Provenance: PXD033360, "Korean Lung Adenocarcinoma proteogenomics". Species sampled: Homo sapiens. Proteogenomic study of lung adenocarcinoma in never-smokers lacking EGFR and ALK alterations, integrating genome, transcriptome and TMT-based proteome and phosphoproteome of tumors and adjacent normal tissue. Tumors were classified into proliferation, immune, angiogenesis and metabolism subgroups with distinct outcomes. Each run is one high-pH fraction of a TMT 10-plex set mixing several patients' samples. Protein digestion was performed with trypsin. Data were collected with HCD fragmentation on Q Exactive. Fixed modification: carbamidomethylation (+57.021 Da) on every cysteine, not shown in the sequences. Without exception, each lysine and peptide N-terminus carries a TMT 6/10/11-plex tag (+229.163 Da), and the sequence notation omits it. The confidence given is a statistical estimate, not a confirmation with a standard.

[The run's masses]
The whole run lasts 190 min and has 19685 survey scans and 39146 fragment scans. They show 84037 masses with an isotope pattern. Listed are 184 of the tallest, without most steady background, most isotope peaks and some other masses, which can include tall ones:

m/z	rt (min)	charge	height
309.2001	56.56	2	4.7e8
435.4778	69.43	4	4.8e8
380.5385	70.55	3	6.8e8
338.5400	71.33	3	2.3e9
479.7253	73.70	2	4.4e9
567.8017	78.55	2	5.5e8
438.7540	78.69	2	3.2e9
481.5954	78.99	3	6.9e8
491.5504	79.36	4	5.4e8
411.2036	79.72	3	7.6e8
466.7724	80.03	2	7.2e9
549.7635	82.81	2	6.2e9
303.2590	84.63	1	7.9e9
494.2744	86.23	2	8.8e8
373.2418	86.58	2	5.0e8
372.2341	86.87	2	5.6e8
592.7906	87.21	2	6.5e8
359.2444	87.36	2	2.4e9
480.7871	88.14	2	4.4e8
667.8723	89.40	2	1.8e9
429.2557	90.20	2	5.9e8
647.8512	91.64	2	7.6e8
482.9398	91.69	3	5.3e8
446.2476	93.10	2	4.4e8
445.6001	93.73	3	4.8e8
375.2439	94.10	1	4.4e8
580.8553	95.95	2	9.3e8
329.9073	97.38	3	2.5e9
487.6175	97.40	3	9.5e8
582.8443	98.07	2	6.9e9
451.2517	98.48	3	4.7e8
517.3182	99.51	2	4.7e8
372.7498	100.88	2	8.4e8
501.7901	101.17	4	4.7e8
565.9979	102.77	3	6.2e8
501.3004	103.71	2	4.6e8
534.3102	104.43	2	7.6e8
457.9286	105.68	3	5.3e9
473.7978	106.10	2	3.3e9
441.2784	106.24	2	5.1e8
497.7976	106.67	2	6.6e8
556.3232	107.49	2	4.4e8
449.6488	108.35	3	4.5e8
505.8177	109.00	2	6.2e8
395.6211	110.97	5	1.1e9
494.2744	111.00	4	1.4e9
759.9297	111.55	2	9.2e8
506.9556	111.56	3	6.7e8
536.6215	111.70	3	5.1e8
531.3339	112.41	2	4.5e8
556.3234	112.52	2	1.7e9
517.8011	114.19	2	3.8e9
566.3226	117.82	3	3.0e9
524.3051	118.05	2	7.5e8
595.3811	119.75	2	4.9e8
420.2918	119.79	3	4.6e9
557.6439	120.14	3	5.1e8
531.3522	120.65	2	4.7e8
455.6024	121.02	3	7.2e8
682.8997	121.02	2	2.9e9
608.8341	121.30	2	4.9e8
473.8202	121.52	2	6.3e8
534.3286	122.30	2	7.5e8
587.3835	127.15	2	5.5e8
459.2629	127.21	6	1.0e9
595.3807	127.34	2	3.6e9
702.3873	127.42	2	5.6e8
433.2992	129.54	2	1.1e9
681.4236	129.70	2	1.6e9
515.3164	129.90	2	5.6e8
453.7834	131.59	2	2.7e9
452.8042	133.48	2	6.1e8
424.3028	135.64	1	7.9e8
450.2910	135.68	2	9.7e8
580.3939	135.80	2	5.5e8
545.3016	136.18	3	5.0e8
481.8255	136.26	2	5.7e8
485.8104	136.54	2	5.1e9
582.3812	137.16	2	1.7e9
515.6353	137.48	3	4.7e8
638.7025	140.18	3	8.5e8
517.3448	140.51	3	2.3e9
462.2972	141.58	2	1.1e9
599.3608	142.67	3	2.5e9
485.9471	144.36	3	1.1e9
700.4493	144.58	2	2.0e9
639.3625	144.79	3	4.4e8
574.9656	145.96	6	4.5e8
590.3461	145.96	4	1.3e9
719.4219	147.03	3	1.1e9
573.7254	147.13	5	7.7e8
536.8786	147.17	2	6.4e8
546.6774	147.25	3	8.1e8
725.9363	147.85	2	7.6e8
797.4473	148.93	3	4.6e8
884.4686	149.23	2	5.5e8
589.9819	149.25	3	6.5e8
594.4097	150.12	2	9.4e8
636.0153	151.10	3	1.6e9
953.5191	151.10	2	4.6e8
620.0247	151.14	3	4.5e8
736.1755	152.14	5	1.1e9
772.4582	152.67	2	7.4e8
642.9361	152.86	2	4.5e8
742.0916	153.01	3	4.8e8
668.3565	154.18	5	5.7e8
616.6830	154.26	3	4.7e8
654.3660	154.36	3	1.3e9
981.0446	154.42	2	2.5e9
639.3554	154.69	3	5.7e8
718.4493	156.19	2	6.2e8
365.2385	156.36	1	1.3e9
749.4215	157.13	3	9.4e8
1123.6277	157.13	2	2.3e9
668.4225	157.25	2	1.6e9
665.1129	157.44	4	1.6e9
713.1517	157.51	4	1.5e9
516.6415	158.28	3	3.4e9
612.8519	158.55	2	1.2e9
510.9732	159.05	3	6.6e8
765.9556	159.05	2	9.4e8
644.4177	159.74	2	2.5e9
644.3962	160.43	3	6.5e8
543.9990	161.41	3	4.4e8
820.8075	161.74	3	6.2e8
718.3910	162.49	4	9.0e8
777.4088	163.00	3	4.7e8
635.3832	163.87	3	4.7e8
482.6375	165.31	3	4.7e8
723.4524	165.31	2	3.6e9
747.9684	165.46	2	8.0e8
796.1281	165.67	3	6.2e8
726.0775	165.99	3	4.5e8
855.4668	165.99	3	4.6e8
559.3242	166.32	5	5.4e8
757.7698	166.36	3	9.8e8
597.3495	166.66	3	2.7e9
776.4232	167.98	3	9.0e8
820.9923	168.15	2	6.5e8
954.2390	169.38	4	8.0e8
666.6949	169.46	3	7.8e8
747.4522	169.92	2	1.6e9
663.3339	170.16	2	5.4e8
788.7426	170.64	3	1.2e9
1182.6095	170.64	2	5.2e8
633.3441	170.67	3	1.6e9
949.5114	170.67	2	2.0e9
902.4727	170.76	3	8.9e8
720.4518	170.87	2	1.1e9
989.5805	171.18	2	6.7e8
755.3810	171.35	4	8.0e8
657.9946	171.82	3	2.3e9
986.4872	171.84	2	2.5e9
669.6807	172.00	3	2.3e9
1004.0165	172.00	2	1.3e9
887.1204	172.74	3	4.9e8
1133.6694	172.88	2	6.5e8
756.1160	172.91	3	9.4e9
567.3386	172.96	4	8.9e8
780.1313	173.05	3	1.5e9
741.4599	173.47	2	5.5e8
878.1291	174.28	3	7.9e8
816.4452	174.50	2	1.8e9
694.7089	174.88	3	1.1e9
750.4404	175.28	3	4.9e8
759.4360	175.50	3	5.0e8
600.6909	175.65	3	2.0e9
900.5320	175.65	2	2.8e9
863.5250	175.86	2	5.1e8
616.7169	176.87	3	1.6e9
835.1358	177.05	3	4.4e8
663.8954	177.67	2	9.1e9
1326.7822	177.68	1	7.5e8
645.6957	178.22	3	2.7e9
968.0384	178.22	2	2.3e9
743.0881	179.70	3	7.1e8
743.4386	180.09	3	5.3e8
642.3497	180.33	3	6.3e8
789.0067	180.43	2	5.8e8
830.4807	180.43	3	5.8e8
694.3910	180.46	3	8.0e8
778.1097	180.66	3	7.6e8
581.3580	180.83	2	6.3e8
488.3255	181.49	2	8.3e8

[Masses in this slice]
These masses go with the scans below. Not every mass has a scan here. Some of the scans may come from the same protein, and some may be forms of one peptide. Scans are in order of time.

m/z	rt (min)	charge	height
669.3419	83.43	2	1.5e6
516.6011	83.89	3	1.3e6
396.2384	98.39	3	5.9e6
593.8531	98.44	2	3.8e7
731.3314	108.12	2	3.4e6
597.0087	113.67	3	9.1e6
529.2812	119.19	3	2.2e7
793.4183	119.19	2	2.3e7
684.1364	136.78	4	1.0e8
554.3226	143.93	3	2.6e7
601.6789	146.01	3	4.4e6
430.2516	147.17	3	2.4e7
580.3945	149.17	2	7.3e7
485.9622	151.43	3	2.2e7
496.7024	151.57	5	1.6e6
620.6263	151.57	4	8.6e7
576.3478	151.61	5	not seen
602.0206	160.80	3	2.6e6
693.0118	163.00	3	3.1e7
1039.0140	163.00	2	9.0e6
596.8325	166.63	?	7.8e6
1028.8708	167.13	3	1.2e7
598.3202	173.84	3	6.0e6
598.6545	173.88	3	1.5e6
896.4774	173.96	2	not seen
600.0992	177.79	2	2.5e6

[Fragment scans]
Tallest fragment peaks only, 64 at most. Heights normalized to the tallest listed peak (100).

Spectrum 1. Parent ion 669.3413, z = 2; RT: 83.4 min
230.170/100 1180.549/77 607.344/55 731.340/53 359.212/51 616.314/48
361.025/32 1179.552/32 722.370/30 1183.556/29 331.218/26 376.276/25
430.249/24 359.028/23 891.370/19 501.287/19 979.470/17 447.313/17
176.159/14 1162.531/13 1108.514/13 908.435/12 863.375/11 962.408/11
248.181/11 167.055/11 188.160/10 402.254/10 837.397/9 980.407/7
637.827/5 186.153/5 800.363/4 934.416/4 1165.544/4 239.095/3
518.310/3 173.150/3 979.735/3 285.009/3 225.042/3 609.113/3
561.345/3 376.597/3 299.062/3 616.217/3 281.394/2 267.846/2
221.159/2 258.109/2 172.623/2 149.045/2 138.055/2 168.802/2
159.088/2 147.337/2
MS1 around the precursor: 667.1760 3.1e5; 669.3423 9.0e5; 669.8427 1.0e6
Candidates, best first:
#1 EAADDCAK 99%
What each peak is: 230.17: intact tag | 258.11: internal AAD | 331.22: a_1 | 359.21: b_1 | 376.28: y_1 | 402.25: a_2 | 430.25: b_2 | 447.31: y_2 | 501.29: b_3 | 607.34: y_3 | 616.31: b_4 | 722.37: y_4 | 731.34: b_5 | 837.40: y_5 | 863.38: a_6 | 891.37: b_6 | 908.44: y_6 | 934.42: a_7 | 962.41: b_7 | 979.47: y_7

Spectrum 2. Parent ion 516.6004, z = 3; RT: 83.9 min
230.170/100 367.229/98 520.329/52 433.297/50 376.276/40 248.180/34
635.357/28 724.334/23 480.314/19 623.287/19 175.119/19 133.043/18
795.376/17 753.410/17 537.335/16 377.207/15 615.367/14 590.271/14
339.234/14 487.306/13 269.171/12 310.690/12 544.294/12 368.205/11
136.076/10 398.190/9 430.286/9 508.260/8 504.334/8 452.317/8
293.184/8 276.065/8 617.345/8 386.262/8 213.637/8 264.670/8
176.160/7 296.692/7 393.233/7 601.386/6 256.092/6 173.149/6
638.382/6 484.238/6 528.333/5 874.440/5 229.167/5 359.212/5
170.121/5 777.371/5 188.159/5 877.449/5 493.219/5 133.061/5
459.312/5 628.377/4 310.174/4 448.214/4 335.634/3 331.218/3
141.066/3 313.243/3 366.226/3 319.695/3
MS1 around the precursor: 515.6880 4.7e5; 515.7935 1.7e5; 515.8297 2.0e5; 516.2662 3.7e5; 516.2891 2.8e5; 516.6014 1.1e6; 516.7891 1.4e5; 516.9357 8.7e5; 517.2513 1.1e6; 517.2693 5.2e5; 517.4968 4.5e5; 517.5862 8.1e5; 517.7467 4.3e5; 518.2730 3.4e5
Candidates, best first:
#1 HIGTDCDSGK 99%
What each peak is: 133.04: immonium C(cam) | 230.17: intact tag | 269.17: b_3++ | 276.07: internal DC | 310.69: b_4-H2O++ | 319.70: b_4++ | 339.23: a_1 | 367.23: b_1 | 368.21: b_5-H2O++ | 376.28: y_1 | 377.21: b_5++ | 433.30: y_2 | 448.21: b_6-H2O++ | 452.32: a_2 | 480.31: b_2 | 520.33: y_3 | 537.34: b_3 | 617.35: y_4-H2O | 635.36: y_4 | 638.38: b_4 | 753.41: b_5 | 777.37: y_5-H2O

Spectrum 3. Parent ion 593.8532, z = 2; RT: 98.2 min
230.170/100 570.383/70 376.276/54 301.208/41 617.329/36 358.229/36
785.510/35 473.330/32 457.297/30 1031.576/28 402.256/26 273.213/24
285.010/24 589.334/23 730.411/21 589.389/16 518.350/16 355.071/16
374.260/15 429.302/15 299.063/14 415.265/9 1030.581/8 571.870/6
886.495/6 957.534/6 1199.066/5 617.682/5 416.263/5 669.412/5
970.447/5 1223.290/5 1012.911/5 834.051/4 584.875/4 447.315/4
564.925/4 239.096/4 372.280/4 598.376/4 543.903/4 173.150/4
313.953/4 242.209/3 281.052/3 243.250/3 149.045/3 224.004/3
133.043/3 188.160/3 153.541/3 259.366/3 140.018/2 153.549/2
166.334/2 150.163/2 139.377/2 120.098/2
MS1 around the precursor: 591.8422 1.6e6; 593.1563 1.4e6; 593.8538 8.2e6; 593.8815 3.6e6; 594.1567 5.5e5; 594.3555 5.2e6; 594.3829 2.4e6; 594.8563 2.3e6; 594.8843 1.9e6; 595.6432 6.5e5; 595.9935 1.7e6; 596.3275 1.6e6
Candidates, best first:
#1 AGVCPPK 99%
What each peak is: 133.04: immonium C(cam) | 230.17: intact tag | 273.21: a_1 | 301.21: b_1 | 358.23: b_2 | 376.28: y_1 | 429.30: a_3 | 457.30: b_3 | 473.33: y_2 | 570.38: y_3 | 589.33: a_4 | 617.33: b_4 | 730.41: y_4 | 886.50: y_6
Likely interfering peptide: ATPVAAAK, 2+, precursor 593.88. Ions: 402.26: b_2 | 447.32: y_2 | 518.35: y_3 | 589.39: y_4 | 598.38: b_4 | 669.41: b_5 | 785.51: y_6

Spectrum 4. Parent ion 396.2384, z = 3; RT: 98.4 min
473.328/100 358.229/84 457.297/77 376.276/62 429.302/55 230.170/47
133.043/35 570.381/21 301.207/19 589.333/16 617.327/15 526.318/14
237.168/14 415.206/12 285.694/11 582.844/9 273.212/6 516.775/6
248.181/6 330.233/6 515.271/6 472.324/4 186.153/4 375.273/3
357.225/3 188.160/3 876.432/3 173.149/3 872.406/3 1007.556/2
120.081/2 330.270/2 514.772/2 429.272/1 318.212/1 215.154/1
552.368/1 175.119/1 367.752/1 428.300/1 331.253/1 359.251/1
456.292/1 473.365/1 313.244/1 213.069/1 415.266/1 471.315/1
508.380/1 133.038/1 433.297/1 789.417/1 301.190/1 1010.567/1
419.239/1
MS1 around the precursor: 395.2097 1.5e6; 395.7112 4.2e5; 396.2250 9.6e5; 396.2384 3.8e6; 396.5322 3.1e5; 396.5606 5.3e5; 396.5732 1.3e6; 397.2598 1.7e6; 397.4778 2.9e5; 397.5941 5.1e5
The same neutral mass as scan 3, at another charge and at about the same time. Recurring here: that scan's b_1, b_2, b_3, b_4, y_1, y_2 and y_3.
Candidates, best first:
#1 AGVCPPK 99%
What each peak is: 133.04: immonium C(cam) | 230.17: intact tag | 237.17: y_2++ | 273.21: a_1 | 285.69: y_3++ | 301.21: b_1 | 330.23: a_2 | 358.23: b_2 | 359.25: y_1-NH3 | 376.28: y_1 | 429.30: a_3 | 457.30: b_3 | 473.33: y_2 | 552.37: y_3-H2O | 570.38: y_3 | 589.33: a_4 | 617.33: b_4

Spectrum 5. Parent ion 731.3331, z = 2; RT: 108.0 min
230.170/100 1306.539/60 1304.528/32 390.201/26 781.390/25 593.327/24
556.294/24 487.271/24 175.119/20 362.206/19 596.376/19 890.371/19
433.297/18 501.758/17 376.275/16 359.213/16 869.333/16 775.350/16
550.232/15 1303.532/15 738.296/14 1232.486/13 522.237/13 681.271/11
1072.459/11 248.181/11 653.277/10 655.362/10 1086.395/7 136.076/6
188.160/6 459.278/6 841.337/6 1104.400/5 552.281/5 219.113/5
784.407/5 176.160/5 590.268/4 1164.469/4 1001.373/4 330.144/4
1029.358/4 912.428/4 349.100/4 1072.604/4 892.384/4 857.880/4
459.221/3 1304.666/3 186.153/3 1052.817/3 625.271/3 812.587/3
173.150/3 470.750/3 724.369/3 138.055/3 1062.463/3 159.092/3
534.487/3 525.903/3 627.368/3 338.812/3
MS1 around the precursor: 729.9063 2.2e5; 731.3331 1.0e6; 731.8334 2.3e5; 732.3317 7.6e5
Candidates, best first:
#1 CCMGMCGK 99%
What each peak is: 230.17: intact tag | 349.10: internal CMG | 362.21: a_1 | 376.28: y_1 | 390.20: b_1 | 433.30: y_2 | 522.24: a_2 | 550.23: b_2 | 593.33: y_3 | 653.28: a_3 | 681.27: b_3 | 724.37: y_4 | 738.30: b_4 | 781.39: y_5 | 841.34: a_5 | 869.33: b_5 | 912.43: y_6 | 1001.37: a_6 | 1029.36: b_6 | 1072.46: y_7 | 1086.40: b_7

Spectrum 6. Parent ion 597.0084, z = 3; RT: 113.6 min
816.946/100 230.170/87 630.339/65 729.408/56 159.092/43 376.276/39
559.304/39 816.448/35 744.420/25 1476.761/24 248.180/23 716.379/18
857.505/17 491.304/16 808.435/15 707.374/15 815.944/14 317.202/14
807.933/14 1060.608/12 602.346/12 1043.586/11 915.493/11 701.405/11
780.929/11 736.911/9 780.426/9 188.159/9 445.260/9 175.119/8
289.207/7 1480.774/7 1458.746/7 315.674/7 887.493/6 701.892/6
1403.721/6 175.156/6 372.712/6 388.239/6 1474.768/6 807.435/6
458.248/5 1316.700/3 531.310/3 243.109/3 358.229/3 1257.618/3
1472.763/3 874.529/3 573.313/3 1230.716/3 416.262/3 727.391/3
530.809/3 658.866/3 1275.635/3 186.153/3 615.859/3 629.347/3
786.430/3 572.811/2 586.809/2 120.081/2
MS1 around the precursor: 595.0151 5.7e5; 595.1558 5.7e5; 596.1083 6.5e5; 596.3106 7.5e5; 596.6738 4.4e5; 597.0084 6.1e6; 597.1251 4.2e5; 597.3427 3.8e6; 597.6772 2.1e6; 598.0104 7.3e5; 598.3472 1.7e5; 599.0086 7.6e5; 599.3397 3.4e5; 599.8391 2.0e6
Candidates, best first:
#1 SAGNAVWLNRDK 99%
What each peak is: 159.09: immonium W | 230.17: intact tag | 243.11: internal AGN | 289.21: a_1 | 317.20: b_1 | 372.71: y_4-NH3++ | 376.28: y_1 | 388.24: b_2 | 445.26: b_3 | 491.30: y_2 | 530.81: y_6++ | 531.31: a_4 | 559.30: b_4 | 602.35: a_5 | 615.86: y_8++ | 630.34: b_5 | 707.37: b_11++ | 729.41: b_6 | 736.91: y_11++ | 744.42: y_4-NH3 | 857.51: y_5-NH3 | 874.53: y_5 | 887.49: a_7 | 915.49: b_7 | 1043.59: y_6-NH3 | 1060.61: y_6 | 1230.72: y_8

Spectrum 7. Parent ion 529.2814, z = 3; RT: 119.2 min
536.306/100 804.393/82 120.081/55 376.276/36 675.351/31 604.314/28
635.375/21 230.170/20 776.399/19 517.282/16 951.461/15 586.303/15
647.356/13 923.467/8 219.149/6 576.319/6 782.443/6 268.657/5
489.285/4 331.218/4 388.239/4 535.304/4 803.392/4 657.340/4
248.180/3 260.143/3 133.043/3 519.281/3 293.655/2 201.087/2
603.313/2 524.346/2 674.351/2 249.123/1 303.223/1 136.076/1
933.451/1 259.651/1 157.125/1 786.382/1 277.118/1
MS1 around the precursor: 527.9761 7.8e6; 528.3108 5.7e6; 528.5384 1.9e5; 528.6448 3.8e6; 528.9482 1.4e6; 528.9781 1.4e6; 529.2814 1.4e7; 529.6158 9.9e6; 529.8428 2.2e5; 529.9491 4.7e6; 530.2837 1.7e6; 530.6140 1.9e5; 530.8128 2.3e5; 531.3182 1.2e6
Candidates, best first:
#1 TGESAEFVCK 99%
What each peak is: 120.08: immonium F | 133.04: immonium C(cam) | 201.09: internal AE | 230.17: intact tag | 249.12: internal EF-CO | 260.14: y_2-NH3++ | 268.66: y_2++ | 277.12: internal EF | 303.22: a_1 | 331.22: b_1 | 376.28: y_1 | 388.24: b_2 | 489.29: a_3 | 517.28: b_3 | 519.28: y_2-NH3 | 536.31: y_2 | 576.32: a_4 | 586.30: b_4-H2O | 604.31: b_4 | 635.38: y_3 | 647.36: a_5 | 657.34: b_5-H2O | 675.35: b_5 | 776.40: a_6 | 782.44: y_4 | 786.38: b_6-H2O | 804.39: b_6 | 923.47: a_7 | 933.45: b_7-H2O | 951.46: b_7

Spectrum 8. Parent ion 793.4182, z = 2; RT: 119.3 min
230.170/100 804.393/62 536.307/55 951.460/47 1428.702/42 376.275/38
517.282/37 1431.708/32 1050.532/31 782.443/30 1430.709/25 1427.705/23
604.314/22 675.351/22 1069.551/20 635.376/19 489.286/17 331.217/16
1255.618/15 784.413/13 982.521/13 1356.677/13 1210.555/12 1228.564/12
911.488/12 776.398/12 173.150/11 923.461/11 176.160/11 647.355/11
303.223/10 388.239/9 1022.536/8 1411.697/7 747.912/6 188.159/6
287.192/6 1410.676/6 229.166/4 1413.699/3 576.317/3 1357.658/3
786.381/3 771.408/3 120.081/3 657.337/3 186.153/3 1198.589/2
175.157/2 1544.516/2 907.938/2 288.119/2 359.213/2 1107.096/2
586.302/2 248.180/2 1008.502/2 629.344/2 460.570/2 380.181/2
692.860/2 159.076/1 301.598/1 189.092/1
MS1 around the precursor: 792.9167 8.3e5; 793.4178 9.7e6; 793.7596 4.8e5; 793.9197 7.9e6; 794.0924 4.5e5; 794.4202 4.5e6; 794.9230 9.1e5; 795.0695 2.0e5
Same neutral mass as scan 7, at another charge and at about the same time. Shared peaks include that scan's b_4, b_5, b_6, b_7, y_1, y_2, y_3 and y_4.
Candidates, best first:
#1 TGESAEFVCK 99%
What each peak is: 120.08: immonium F | 159.08: internal SA | 230.17: intact tag | 288.12: internal ESA | 303.22: a_1 | 331.22: b_1 | 376.28: y_1 | 388.24: b_2 | 489.29: a_3 | 517.28: b_3 | 536.31: y_2 | 576.32: a_4 | 586.30: b_4-H2O | 604.31: b_4 | 635.38: y_3 | 647.36: a_5 | 657.34: b_5-H2O | 675.35: b_5 | 776.40: a_6 | 782.44: y_4 | 784.41: parent-H2O++ | 786.38: b_6-H2O | 804.39: b_6 | 911.49: y_5 | 923.46: a_7 | 951.46: b_7 | 982.52: y_6 | 1022.54: a_8 | 1050.53: b_8 | 1069.55: y_7 | 1198.59: y_8 | 1210.56: b_9 | 1255.62: y_9

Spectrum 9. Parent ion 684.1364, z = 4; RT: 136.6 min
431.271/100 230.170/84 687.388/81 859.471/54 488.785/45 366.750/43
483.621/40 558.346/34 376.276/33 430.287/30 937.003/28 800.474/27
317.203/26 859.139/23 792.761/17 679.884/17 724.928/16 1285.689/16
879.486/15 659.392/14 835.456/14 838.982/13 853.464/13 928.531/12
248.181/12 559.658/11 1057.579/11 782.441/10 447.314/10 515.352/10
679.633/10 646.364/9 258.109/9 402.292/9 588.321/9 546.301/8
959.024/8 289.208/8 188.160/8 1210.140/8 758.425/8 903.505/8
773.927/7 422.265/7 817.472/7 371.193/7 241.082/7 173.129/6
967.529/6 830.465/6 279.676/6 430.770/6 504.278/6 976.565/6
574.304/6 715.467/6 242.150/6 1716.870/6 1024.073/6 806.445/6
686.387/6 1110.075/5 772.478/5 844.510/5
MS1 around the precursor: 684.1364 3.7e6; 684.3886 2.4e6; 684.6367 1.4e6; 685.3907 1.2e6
Candidates, best first:
#1 SIQEIQELDKDDESLRK 99%
What each peak is: 230.17: intact tag | 242.15: internal IQ | 258.11: internal QE | 289.21: a_1 | 317.20: b_1 | 366.75: y_4++ | 371.19: internal IQE | 376.28: y_1 | 402.29: a_2 | 422.27: y_5-H2O++ | 430.29: b_2 | 431.27: y_5++ | 483.62: y_8+++ | 488.79: y_6++ | 515.35: y_2-NH3 | 546.30: y_7++ | 558.35: b_3 | 559.66: y_10+++ | 588.32: internal DKD | 659.39: a_4 | 679.63: parent-H2O++++ | 679.88: parent-NH3++++ | 687.39: b_4 | 715.47: y_4-NH3 | 724.93: y_8++ | 772.48: a_5 | 773.93: y_9-NH3++ | 782.44: y_9++ | 800.47: b_5 | 806.45: y_16+++ | 830.47: y_10-NH3++ | 838.98: y_10++ | 844.51: y_5-NH3 | 879.49: b_11++ | 903.51: y_11++ | 928.53: b_6 | 937.00: b_12++ | 959.02: y_12-NH3++ | 967.53: y_12++ | 976.57: y_6 | 1024.07: y_13++ | 1057.58: b_7 | 1285.69: b_9

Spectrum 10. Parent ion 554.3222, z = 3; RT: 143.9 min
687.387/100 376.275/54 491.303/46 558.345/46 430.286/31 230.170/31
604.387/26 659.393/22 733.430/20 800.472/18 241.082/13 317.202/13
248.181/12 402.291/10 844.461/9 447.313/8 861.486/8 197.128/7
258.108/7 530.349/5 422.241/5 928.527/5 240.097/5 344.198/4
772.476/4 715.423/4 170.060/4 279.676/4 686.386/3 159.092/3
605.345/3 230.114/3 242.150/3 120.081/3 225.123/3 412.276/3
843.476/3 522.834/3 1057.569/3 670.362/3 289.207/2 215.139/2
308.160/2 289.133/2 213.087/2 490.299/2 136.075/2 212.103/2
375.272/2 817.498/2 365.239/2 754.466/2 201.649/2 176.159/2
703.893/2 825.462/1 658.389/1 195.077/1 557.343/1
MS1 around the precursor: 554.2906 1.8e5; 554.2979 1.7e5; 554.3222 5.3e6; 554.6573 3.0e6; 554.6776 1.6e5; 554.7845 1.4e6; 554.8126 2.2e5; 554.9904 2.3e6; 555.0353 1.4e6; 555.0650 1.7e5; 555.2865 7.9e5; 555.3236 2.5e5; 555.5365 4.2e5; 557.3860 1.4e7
Against scan 9, the neutral mass is about 1072.57 Da lighter. Recurring here: that scan's b_1, b_2, b_3, b_4, b_5, b_6, b_7 and y_1.
Candidates, best first:
#1 SIQEIQELDK 99%
What each peak is: 230.11: internal QE-CO | 230.17: intact tag | 240.10: internal QE-H2O | 242.15: internal IQ | 258.11: internal QE | 289.21: a_1 | 317.20: b_1 | 376.28: y_1 | 402.29: a_2 | 412.28: b_2-H2O | 422.24: y_5-H2O++ | 430.29: b_2 | 491.30: y_2 | 530.35: a_3 | 558.35: b_3 | 604.39: y_3 | 659.39: a_4 | 670.36: b_4-NH3 | 687.39: b_4 | 715.42: y_4-H2O | 733.43: y_4 | 772.48: a_5 | 800.47: b_5 | 843.48: y_5-H2O | 844.46: y_5-NH3 | 861.49: y_5 | 928.53: b_6 | 1057.57: b_7

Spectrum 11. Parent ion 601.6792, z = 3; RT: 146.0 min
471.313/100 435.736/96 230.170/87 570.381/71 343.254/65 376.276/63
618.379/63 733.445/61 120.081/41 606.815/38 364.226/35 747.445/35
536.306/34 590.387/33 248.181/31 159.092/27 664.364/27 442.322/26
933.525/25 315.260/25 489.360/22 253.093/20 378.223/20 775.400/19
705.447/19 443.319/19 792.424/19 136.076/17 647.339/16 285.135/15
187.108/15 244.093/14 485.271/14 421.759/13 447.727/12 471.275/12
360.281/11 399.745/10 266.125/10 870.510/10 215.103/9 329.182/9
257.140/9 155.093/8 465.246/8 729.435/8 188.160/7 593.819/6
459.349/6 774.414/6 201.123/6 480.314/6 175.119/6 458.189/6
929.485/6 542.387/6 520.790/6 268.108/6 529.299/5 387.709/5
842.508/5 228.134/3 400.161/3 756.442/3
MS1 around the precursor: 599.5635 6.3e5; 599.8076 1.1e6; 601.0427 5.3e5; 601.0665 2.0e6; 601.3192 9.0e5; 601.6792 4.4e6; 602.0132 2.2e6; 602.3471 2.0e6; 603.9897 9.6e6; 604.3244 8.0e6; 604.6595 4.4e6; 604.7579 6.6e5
Candidates, best first:
#1 IVQYHWEELK 99%
What each peak is: 136.08: immonium Y | 159.09: immonium W | 230.17: intact tag | 315.26: a_1 | 343.25: b_1 | 376.28: y_1 | 442.32: b_2 | 489.36: y_2 | 542.39: a_3 | 570.38: b_3 | 705.45: a_4 | 729.44: y_4-H2O | 733.45: b_4 | 747.45: y_4 | 842.51: a_5 | 870.51: b_5 | 933.53: y_5

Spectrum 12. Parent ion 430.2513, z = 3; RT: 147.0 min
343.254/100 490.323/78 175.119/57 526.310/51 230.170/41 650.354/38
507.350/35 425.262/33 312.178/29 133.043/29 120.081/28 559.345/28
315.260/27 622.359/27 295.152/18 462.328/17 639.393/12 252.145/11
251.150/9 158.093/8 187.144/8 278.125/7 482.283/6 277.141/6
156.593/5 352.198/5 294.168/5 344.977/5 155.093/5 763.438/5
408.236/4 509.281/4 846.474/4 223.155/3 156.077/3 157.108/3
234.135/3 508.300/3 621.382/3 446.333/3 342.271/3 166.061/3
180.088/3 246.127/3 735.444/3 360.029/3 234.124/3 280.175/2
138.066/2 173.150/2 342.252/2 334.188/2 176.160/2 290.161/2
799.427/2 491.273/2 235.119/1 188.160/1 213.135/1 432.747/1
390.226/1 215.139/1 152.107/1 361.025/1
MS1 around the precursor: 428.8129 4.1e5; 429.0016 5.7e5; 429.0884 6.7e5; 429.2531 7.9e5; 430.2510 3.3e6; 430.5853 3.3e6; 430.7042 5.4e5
Candidates, best first:
#1 LFCLTLHR 99%
What each peak is: 120.08: immonium F | 133.04: immonium C(cam) | 156.59: y_2++ | 157.11: y_1-H2O | 158.09: y_1-NH3 | 175.12: y_1 | 187.14: internal LT-CO | 213.14: y_3++ | 215.14: internal LT | 223.16: internal LH-CO | 230.17: intact tag | 251.15: internal LH | 294.17: y_2-H2O | 295.15: y_2-NH3 | 312.18: y_2 | 315.26: a_1 | 334.19: internal TLH-H2O | 343.25: b_1 | 352.20: internal TLH | 408.24: y_3-NH3 | 425.26: y_3 | 462.33: a_2 | 490.32: b_2 | 508.30: y_4-H2O | 509.28: y_4-NH3 | 526.31: y_4 | 621.38: y_5-H2O | 622.36: a_3 | 639.39: y_5 | 650.35: b_3 | 735.44: a_4 | 763.44: b_4 | 799.43: y_6 | 846.47: b_5-H2O

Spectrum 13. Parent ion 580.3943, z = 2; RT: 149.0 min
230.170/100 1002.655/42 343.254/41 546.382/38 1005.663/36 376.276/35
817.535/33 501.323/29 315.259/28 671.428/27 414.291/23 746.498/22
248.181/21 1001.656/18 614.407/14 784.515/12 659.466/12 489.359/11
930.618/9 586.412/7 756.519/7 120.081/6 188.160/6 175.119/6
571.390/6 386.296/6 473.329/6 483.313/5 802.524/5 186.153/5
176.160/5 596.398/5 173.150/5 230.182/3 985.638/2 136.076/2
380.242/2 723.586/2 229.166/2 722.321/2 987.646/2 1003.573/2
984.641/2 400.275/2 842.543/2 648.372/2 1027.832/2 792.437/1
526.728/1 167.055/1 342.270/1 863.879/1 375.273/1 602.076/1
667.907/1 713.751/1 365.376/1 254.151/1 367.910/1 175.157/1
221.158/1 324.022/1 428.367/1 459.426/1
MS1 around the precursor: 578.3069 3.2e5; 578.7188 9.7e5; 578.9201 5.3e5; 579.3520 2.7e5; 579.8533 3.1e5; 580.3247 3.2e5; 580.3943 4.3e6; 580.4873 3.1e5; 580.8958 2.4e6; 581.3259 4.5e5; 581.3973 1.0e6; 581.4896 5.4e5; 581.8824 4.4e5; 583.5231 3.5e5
Candidates, best first:
#1 LASLGLK 60%
#2 LASLGIK 35%
The sequence fits with Ile and with Leu.
What each peak is for the first candidate: 230.17: intact tag | 315.26: a_1 | 343.25: b_1 | 376.28: y_1 | 386.30: a_2 | 414.29: b_2 | 473.33: a_3 | 483.31: b_3-H2O | 489.36: y_2 | 501.32: b_3 | 546.38: y_3 | 571.39: parent-H2O++ | 586.41: a_4 | 596.40: b_4-H2O | 614.41: b_4 | 659.47: y_4 | 671.43: b_5 | 746.50: y_5 | 756.52: a_6 | 784.52: b_6 | 817.54: y_6

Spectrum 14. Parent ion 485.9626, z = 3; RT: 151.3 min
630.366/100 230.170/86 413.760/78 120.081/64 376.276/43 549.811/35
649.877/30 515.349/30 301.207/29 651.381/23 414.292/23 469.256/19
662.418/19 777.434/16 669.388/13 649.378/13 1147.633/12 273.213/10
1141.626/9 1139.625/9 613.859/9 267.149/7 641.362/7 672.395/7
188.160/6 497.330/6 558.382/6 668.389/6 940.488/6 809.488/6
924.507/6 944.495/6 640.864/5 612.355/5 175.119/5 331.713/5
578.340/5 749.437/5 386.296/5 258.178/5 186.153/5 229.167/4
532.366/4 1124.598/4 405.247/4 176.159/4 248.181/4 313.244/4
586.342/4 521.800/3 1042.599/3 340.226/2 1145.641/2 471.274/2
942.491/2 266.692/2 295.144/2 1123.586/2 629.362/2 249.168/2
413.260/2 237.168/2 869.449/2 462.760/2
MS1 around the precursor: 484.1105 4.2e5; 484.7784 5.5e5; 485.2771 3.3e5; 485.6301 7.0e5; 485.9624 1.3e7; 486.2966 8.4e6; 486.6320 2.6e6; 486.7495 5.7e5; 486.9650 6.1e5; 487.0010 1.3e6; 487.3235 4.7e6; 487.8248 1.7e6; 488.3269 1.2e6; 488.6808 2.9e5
Candidates, best first:
#1 ALTDFFRK 99%
What each peak is: 120.08: immonium F | 230.17: intact tag | 258.18: y_2-NH3++ | 266.69: y_2++ | 267.15: internal FF-CO | 273.21: a_1 | 295.14: internal FF | 301.21: b_1 | 331.71: y_3-NH3++ | 340.23: y_3++ | 376.28: y_1 | 386.30: a_2 | 405.25: y_4-NH3++ | 413.76: y_4++ | 414.29: b_2 | 462.76: y_5-NH3++ | 471.27: y_5++ | 497.33: b_3-H2O | 521.80: y_6++ | 578.34: y_7++ | 612.36: b_4-H2O | 630.37: b_4 | 662.42: y_3-NH3 | 749.44: a_5 | 777.43: b_5 | 809.49: y_4-NH3 | 924.51: b_6

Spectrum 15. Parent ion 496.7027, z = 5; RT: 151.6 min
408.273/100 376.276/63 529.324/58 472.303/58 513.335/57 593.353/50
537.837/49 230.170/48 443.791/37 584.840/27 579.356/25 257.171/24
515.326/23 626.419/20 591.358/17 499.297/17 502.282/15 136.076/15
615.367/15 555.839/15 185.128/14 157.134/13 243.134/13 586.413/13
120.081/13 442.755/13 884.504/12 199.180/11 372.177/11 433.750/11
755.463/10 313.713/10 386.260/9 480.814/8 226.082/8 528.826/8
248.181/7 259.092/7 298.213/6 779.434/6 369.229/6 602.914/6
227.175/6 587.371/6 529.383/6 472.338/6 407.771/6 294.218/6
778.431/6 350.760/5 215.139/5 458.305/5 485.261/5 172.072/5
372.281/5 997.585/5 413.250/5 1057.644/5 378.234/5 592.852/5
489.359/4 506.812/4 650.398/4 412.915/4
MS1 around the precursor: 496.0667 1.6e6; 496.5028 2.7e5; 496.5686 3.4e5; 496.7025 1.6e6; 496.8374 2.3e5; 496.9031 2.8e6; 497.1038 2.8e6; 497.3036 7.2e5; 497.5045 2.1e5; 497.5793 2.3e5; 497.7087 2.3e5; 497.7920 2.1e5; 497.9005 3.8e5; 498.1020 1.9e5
Candidates, best first:
#1 KLDAGNQLALIEELHK 99%
What each peak is: 157.13: internal LA-CO | 172.07: internal GN | 185.13: internal LA | 199.18: internal LI-CO | 215.14: internal IE-CO | 227.18: internal LI | 230.17: intact tag | 243.13: internal IE | 257.17: y_2++ | 259.09: internal EE | 294.22: b_1++ | 298.21: internal LAL | 313.71: y_3++ | 350.76: b_2++ | 369.23: y_4-H2O++ | 372.18: internal IEE | 376.28: y_1 | 378.23: y_4++ | 408.27: b_3++ | 433.75: y_5-H2O++ | 442.76: y_5++ | 443.79: b_4++ | 472.30: b_5++ | 485.26: internal LIEE | 499.30: y_6++ | 513.34: y_2 | 529.32: b_6++ | 555.84: y_7++ | 584.84: b_7-NH3++ | 591.36: y_8++ | 593.35: b_7++ | 626.42: y_3 | 755.46: y_4 | 884.50: y_5 | 997.59: y_6 | 1057.64: b_6
Likely interfering peptide: QSGLYFIKPLK, 4+, precursor 496.07. Ions: 489.36: y_2 | 502.28: b_3 | 586.41: y_3 | 615.37: b_4 | 778.43: b_5

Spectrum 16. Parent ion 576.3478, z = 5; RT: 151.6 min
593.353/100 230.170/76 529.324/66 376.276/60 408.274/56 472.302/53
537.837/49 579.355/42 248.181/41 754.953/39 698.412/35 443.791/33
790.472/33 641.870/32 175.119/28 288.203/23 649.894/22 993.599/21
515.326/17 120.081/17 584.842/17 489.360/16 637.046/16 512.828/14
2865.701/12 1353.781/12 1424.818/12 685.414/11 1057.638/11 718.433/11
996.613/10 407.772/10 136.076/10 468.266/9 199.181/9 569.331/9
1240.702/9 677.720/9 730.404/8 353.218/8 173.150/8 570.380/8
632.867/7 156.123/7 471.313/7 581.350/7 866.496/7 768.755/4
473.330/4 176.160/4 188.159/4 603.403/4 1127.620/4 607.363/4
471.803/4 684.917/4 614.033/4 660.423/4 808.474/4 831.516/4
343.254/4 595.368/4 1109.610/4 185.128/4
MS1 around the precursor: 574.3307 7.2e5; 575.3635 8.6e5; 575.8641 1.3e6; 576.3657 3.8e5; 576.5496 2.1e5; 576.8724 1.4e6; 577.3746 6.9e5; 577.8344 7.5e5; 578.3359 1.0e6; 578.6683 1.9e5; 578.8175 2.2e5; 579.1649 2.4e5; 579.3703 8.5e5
Compared with scan 15, this peptide measures about 398.23 Da heavier. The peaks in common include that scan's b_3++, b_4++, b_5++, b_6, b_6++ and b_7++. Moved by the same mass, divided by the ion's charge: that scan's y_3++ to 512.83 (y_6++ here), y_5++ to 641.87 (y_8++ here), y_6++ to 698.41 (y_9++ here), y_7++ to 754.95 (y_10++ here), y_8++ to 790.47 (y_11++ here).
Candidates, best first:
#1 KLDAGNQLALIEELHKEIR 99%
What each peak is: 175.12: y_1 | 185.13: internal LA | 230.17: intact tag | 288.20: y_2 | 408.27: b_3++ | 443.79: b_4++ | 472.30: b_5++ | 512.83: y_6++ | 529.32: b_6++ | 584.84: b_7-NH3++ | 593.35: b_7++ | 632.87: y_8-H2O++ | 641.87: y_8++ | 649.89: b_8++ | 685.41: b_9++ | 698.41: y_9++ | 754.95: y_10++ | 790.47: y_11++ | 1057.64: b_6

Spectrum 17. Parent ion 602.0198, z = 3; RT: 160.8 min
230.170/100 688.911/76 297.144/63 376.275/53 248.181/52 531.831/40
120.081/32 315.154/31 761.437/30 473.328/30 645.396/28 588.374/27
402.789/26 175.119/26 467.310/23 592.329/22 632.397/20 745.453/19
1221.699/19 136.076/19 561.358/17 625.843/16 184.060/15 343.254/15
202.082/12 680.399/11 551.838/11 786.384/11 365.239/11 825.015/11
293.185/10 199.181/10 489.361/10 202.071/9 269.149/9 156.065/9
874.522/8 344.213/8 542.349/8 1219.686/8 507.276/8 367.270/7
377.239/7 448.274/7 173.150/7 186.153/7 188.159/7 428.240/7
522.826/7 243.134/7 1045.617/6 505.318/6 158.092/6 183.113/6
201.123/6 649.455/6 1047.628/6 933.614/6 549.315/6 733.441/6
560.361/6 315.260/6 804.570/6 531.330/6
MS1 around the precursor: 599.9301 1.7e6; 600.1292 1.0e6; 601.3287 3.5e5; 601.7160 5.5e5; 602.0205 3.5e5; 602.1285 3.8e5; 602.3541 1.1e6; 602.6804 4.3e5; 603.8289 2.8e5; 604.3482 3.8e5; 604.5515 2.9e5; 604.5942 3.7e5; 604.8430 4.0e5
Candidates, best first: unidentified

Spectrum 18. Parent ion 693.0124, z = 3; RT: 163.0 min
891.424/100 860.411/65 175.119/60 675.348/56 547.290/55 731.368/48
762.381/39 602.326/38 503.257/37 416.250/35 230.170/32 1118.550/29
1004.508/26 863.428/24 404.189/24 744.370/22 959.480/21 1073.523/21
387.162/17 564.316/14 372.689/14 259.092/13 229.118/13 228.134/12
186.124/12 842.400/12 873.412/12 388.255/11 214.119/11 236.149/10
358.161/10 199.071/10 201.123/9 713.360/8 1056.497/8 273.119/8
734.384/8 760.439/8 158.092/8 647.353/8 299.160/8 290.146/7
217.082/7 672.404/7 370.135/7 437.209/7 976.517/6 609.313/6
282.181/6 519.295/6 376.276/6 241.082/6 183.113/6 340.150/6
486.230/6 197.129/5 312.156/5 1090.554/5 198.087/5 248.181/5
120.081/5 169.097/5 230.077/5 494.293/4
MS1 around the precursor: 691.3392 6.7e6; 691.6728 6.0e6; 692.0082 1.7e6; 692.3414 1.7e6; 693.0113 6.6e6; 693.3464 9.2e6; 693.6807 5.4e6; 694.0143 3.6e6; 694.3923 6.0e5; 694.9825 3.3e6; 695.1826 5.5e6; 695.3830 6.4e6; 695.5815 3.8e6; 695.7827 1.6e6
Candidates, best first:
#1 WMQSELNVEEVVNDR 99%
What each peak is: 158.09: y_1-NH3 | 175.12: y_1 | 186.12: internal NV-CO | 199.07: internal SE-H2O | 201.12: internal VE-CO | 214.12: internal NV | 217.08: internal SE | 228.13: internal LN | 229.12: internal VE | 230.08: internal ND | 230.17: intact tag | 241.08: internal EE-H2O | 259.09: internal EE | 273.12: y_2-NH3 | 290.15: y_2 | 340.15: internal VEE-H2O | 358.16: internal VEE | 387.16: y_3-NH3 | 388.26: a_1 | 404.19: y_3 | 416.25: b_1 | 486.23: y_4-NH3 | 503.26: y_4 | 519.30: a_2 | 547.29: b_2 | 602.33: y_5 | 647.35: a_3 | 675.35: b_3 | 713.36: y_6-H2O | 731.37: y_6 | 734.38: a_4 | 744.37: b_4-H2O | 762.38: b_4 | 842.40: y_7-H2O | 860.41: y_7 | 863.43: a_5 | 873.41: b_5-H2O | 891.42: b_5 | 959.48: y_8 | 976.52: a_6 | 1004.51: b_6 | 1056.50: y_9-NH3 | 1073.52: y_9 | 1090.55: a_7 | 1118.55: b_7

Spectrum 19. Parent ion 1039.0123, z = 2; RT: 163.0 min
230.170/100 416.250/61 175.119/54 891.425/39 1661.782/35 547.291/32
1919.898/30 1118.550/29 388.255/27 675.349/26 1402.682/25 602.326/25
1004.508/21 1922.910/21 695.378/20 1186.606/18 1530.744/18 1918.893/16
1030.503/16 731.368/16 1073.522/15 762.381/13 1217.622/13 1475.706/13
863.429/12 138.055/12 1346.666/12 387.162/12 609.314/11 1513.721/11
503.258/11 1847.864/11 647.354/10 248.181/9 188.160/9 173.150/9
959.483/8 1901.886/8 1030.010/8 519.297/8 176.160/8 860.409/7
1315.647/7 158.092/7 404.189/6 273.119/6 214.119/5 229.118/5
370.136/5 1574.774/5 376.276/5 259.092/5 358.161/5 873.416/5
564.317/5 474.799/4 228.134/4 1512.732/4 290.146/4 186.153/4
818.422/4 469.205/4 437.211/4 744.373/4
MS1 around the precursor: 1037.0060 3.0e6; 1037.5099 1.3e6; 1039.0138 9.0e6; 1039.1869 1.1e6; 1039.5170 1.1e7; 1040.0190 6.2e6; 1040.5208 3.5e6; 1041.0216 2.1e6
The same neutral mass as scan 18, at another charge and at about the same time. Recurring here: that scan's y_2, y_3, y_4, y_5, y_6, y_7, y_8 and y_9.
Candidates, best first:
#1 WMQSELNVEEVVNDR 99%
What each peak is: 158.09: y_1-NH3 | 175.12: y_1 | 214.12: internal NV | 228.13: internal LN | 229.12: internal VE | 230.17: intact tag | 259.09: internal EE | 273.12: y_2-NH3 | 290.15: y_2 | 358.16: internal VEE | 387.16: y_3-NH3 | 388.26: a_1 | 404.19: y_3 | 416.25: b_1 | 503.26: y_4 | 519.30: a_2 | 547.29: b_2 | 602.33: y_5 | 647.35: a_3 | 675.35: b_3 | 731.37: y_6 | 744.37: b_4-H2O | 762.38: b_4 | 860.41: y_7 | 863.43: a_5 | 873.42: b_5-H2O | 891.43: b_5 | 959.48: y_8 | 1004.51: b_6 | 1030.01: parent-H2O++ | 1030.50: parent-NH3++ | 1073.52: y_9 | 1118.55: b_7 | 1186.61: y_10 | 1217.62: b_8 | 1315.65: y_11 | 1346.67: b_9 | 1402.68: y_12 | 1475.71: b_10 | 1512.73: y_13-H2O | 1513.72: y_13-NH3 | 1530.74: y_13 | 1574.77: b_11 | 1661.78: y_14

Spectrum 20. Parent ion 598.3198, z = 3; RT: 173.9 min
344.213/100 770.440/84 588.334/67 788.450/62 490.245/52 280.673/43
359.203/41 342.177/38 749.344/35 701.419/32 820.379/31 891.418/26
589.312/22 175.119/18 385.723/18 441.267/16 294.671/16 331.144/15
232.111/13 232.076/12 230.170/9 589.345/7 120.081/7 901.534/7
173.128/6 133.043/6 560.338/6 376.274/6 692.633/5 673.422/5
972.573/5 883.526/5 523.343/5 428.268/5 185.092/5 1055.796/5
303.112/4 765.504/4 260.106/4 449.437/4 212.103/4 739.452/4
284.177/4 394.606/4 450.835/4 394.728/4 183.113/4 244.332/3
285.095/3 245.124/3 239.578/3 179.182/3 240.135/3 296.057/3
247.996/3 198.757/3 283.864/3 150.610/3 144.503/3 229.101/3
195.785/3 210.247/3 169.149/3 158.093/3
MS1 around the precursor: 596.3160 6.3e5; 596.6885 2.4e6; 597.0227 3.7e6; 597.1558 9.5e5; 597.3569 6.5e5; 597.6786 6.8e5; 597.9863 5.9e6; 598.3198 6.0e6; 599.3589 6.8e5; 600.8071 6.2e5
Candidates, best first:
#1 NPFLSLAACVMPSR selected as M+1 99%
What each peak is: 120.08: immonium F | 133.04: immonium C(cam) | 158.09: y_1-NH3 | 175.12: y_1 | 185.09: internal PS | 229.10: internal MP | 230.17: intact tag | 232.08: internal AC | 232.11: internal CV-CO | 245.12: y_2-NH3 | 260.11: internal CV | 303.11: internal AAC | 331.14: internal ACV | 342.18: y_3-NH3 | 344.21: b_1 | 359.20: y_3 | 441.27: b_2 | 490.25: y_4 | 560.34: a_3 | 588.33: b_3 | 589.31: y_5 | 673.42: a_4 | 701.42: b_4 | 749.34: y_6 | 770.44: b_5-H2O | 788.45: b_5 | 820.38: y_7 | 883.53: b_6-H2O | 891.42: y_8 | 901.53: b_6 | 972.57: b_7

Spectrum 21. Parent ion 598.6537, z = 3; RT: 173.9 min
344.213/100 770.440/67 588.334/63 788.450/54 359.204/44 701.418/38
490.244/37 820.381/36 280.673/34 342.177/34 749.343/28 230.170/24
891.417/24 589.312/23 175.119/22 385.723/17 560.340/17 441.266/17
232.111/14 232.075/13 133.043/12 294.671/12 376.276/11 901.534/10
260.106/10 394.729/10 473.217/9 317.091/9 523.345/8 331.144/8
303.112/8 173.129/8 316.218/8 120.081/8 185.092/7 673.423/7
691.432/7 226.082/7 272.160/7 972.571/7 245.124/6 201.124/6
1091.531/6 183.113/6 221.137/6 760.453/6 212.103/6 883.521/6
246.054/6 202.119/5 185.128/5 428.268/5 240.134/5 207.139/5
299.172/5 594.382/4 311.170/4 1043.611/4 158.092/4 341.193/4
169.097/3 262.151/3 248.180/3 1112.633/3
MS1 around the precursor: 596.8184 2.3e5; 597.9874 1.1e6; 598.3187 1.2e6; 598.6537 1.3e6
Candidates, best first:
#1 NPFLSLAACVMPSR selected as M+2 99%
What each peak is: 120.08: immonium F | 133.04: immonium C(cam) | 158.09: y_1-NH3 | 173.13: internal LS-CO | 175.12: y_1 | 183.11: internal LS-H2O | 185.09: internal PS | 185.13: internal LA | 201.12: internal LS | 230.17: intact tag | 232.08: internal AC | 232.11: internal CV-CO | 245.12: y_2-NH3 | 260.11: internal CV | 262.15: y_2 | 272.16: internal SLA | 303.11: internal AAC | 316.22: a_1 | 331.14: internal ACV | 341.19: y_3-H2O | 342.18: y_3-NH3 | 344.21: b_1 | 359.20: y_3 | 441.27: b_2 | 473.22: y_4-NH3 | 490.24: y_4 | 560.34: a_3 | 588.33: b_3 | 589.31: y_5 | 673.42: a_4 | 701.42: b_4 | 749.34: y_6 | 760.45: a_5 | 770.44: b_5-H2O | 788.45: b_5 | 820.38: y_7 | 883.52: b_6-H2O | 891.42: y_8 | 901.53: b_6 | 972.57: b_7 | 1043.61: b_8 | 1091.53: y_10

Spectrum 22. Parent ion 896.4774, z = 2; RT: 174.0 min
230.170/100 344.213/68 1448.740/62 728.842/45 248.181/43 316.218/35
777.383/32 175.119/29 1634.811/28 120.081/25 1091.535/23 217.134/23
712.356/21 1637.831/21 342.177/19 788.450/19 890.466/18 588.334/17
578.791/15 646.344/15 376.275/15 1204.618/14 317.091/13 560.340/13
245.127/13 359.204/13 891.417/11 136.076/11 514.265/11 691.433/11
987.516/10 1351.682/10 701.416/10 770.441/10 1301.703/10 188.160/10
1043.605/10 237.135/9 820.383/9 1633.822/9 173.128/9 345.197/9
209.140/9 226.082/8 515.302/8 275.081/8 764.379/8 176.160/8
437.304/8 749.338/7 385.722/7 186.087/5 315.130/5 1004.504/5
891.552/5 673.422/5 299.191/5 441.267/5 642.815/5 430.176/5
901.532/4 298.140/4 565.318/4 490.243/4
Candidates, best first:
#1 NPFLSLAACVMPSR 99%
What each peak is: 120.08: immonium F | 175.12: y_1 | 230.17: intact tag | 245.13: y_2-NH3 | 316.22: a_1 | 342.18: y_3-NH3 | 344.21: b_1 | 359.20: y_3 | 441.27: b_2 | 490.24: y_4 | 560.34: a_3 | 588.33: b_3 | 673.42: a_4 | 701.42: b_4 | 749.34: y_6 | 770.44: b_5-H2O | 788.45: b_5 | 820.38: y_7 | 891.42: y_8 | 901.53: b_6 | 1004.50: y_9 | 1043.61: b_8 | 1091.54: y_10 | 1204.62: y_11 | 1351.68: y_12 | 1448.74: y_13

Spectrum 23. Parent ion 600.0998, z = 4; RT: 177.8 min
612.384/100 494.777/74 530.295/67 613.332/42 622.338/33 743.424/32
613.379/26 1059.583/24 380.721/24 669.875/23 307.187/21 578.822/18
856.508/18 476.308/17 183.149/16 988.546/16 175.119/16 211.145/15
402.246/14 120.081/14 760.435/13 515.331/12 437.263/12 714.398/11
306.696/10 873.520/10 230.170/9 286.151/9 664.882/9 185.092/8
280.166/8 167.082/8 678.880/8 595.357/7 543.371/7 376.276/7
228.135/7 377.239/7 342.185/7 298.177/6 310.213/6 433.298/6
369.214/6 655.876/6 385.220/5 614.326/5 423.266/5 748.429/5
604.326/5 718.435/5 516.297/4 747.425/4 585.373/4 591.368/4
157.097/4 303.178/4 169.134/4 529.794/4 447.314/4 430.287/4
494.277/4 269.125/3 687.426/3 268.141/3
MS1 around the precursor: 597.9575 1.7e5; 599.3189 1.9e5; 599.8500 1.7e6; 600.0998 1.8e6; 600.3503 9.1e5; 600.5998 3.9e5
Candidates, best first:
#1 FVHFIDAPSLALIMPIVQR selected as M+1 99%
What each peak is: 120.08: immonium F | 157.10: internal PS-CO | 167.08: internal PS-H2O | 175.12: y_1 | 183.15: internal PI-CO | 185.09: internal PS | 211.15: internal PI | 228.14: internal VQ | 230.17: intact tag | 280.17: internal PSL-H2O | 286.15: y_2-NH3 | 298.18: internal PSL | 303.18: y_2 | 306.70: y_5++ | 307.19: b_3++ | 310.21: internal PIV | 342.19: internal IMP | 369.21: internal APSL | 377.24: b_1 | 380.72: b_4++ | 385.22: y_3-NH3 | 402.25: y_3 | 437.26: b_5++ | 476.31: b_2 | 494.78: b_6++ | 515.33: y_4 | 530.30: b_7++ | 578.82: b_8++ | 585.37: a_3 | 612.38: y_5 | 613.33: b_9-H2O++ | 622.34: b_9++ | 669.88: b_10-H2O++ | 678.88: b_10++ | 714.40: b_11++ | 743.42: y_6 | 760.44: b_4 | 856.51: y_7 | 873.52: b_5 | 988.55: b_6 | 1059.58: b_7

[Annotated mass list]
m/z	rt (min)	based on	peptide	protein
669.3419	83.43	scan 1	EAADDCAK	GCN1
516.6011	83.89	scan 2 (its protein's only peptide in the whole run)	HIGTDCDSGK	THBD (rests on one peptide)
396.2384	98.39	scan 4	AGVCPPK	SLPI
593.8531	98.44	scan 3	AGVCPPK	SLPI
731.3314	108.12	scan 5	CCMGMCGK	SLPI
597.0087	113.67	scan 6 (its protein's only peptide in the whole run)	SAGNAVWLNRDK	YARS2 (rests on one peptide)
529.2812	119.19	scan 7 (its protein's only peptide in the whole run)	TGESAEFVCK	CFHR1 (rests on one peptide)
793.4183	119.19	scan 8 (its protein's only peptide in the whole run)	TGESAEFVCK	CFHR1 (rests on one peptide)
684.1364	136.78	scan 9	SIQEIQELDKDDESLRK	ARHGDIA
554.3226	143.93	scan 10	SIQEIQELDK	ARHGDIA
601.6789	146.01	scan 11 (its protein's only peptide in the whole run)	IVQYHWEELK	KIAA0319L (rests on one peptide)
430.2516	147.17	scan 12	LFCLTLHR	GCN1
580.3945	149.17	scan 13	LASLGLK (I or L uncertain)	PGAM5 (or a close relative)
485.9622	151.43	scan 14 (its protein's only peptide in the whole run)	ALTDFFRK	GCA (rests on one peptide)
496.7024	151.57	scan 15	KLDAGNQLALIEELHK	GCN1
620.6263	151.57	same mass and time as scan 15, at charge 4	KLDAGNQLALIEELHK	GCN1
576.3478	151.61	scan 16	KLDAGNQLALIEELHKEIR	GCN1
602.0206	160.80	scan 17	unknown	-
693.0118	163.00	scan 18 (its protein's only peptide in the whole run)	WMQSELNVEEVVNDR	MIX23 (rests on one peptide)
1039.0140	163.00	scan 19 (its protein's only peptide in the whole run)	WMQSELNVEEVVNDR	MIX23 (rests on one peptide)
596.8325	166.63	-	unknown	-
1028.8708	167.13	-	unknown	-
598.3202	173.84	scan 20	NPFLSLAACVMPSR selected as M+1	GCN1
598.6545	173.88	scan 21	NPFLSLAACVMPSR selected as M+2	GCN1
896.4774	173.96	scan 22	NPFLSLAACVMPSR	GCN1
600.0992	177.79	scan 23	FVHFIDAPSLALIMPIVQR selected as M+1	GCN1

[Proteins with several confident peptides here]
- Scans 1, 12, 15, 16, 20, 21, 22 and 23: 6 peptides of Stalled ribosome sensor GCN1 (GCN1, Q92616). These scans cover residues 53-60, 899-912, 1477-1484, 1604-1622 and 2222-2240 of its 2671 residues.
- Scans 3, 4 and 5: 2 peptides of Antileukoproteinase (SLPI, P03973). These scans cover residues 32-38 and 117-124 of its 132 residues.
- Scans 9 and 10: 2 peptides of Rho GDP-dissociation inhibitor 1 (ARHGDIA, P52565). These scans cover residues 34-50 of its 204 residues.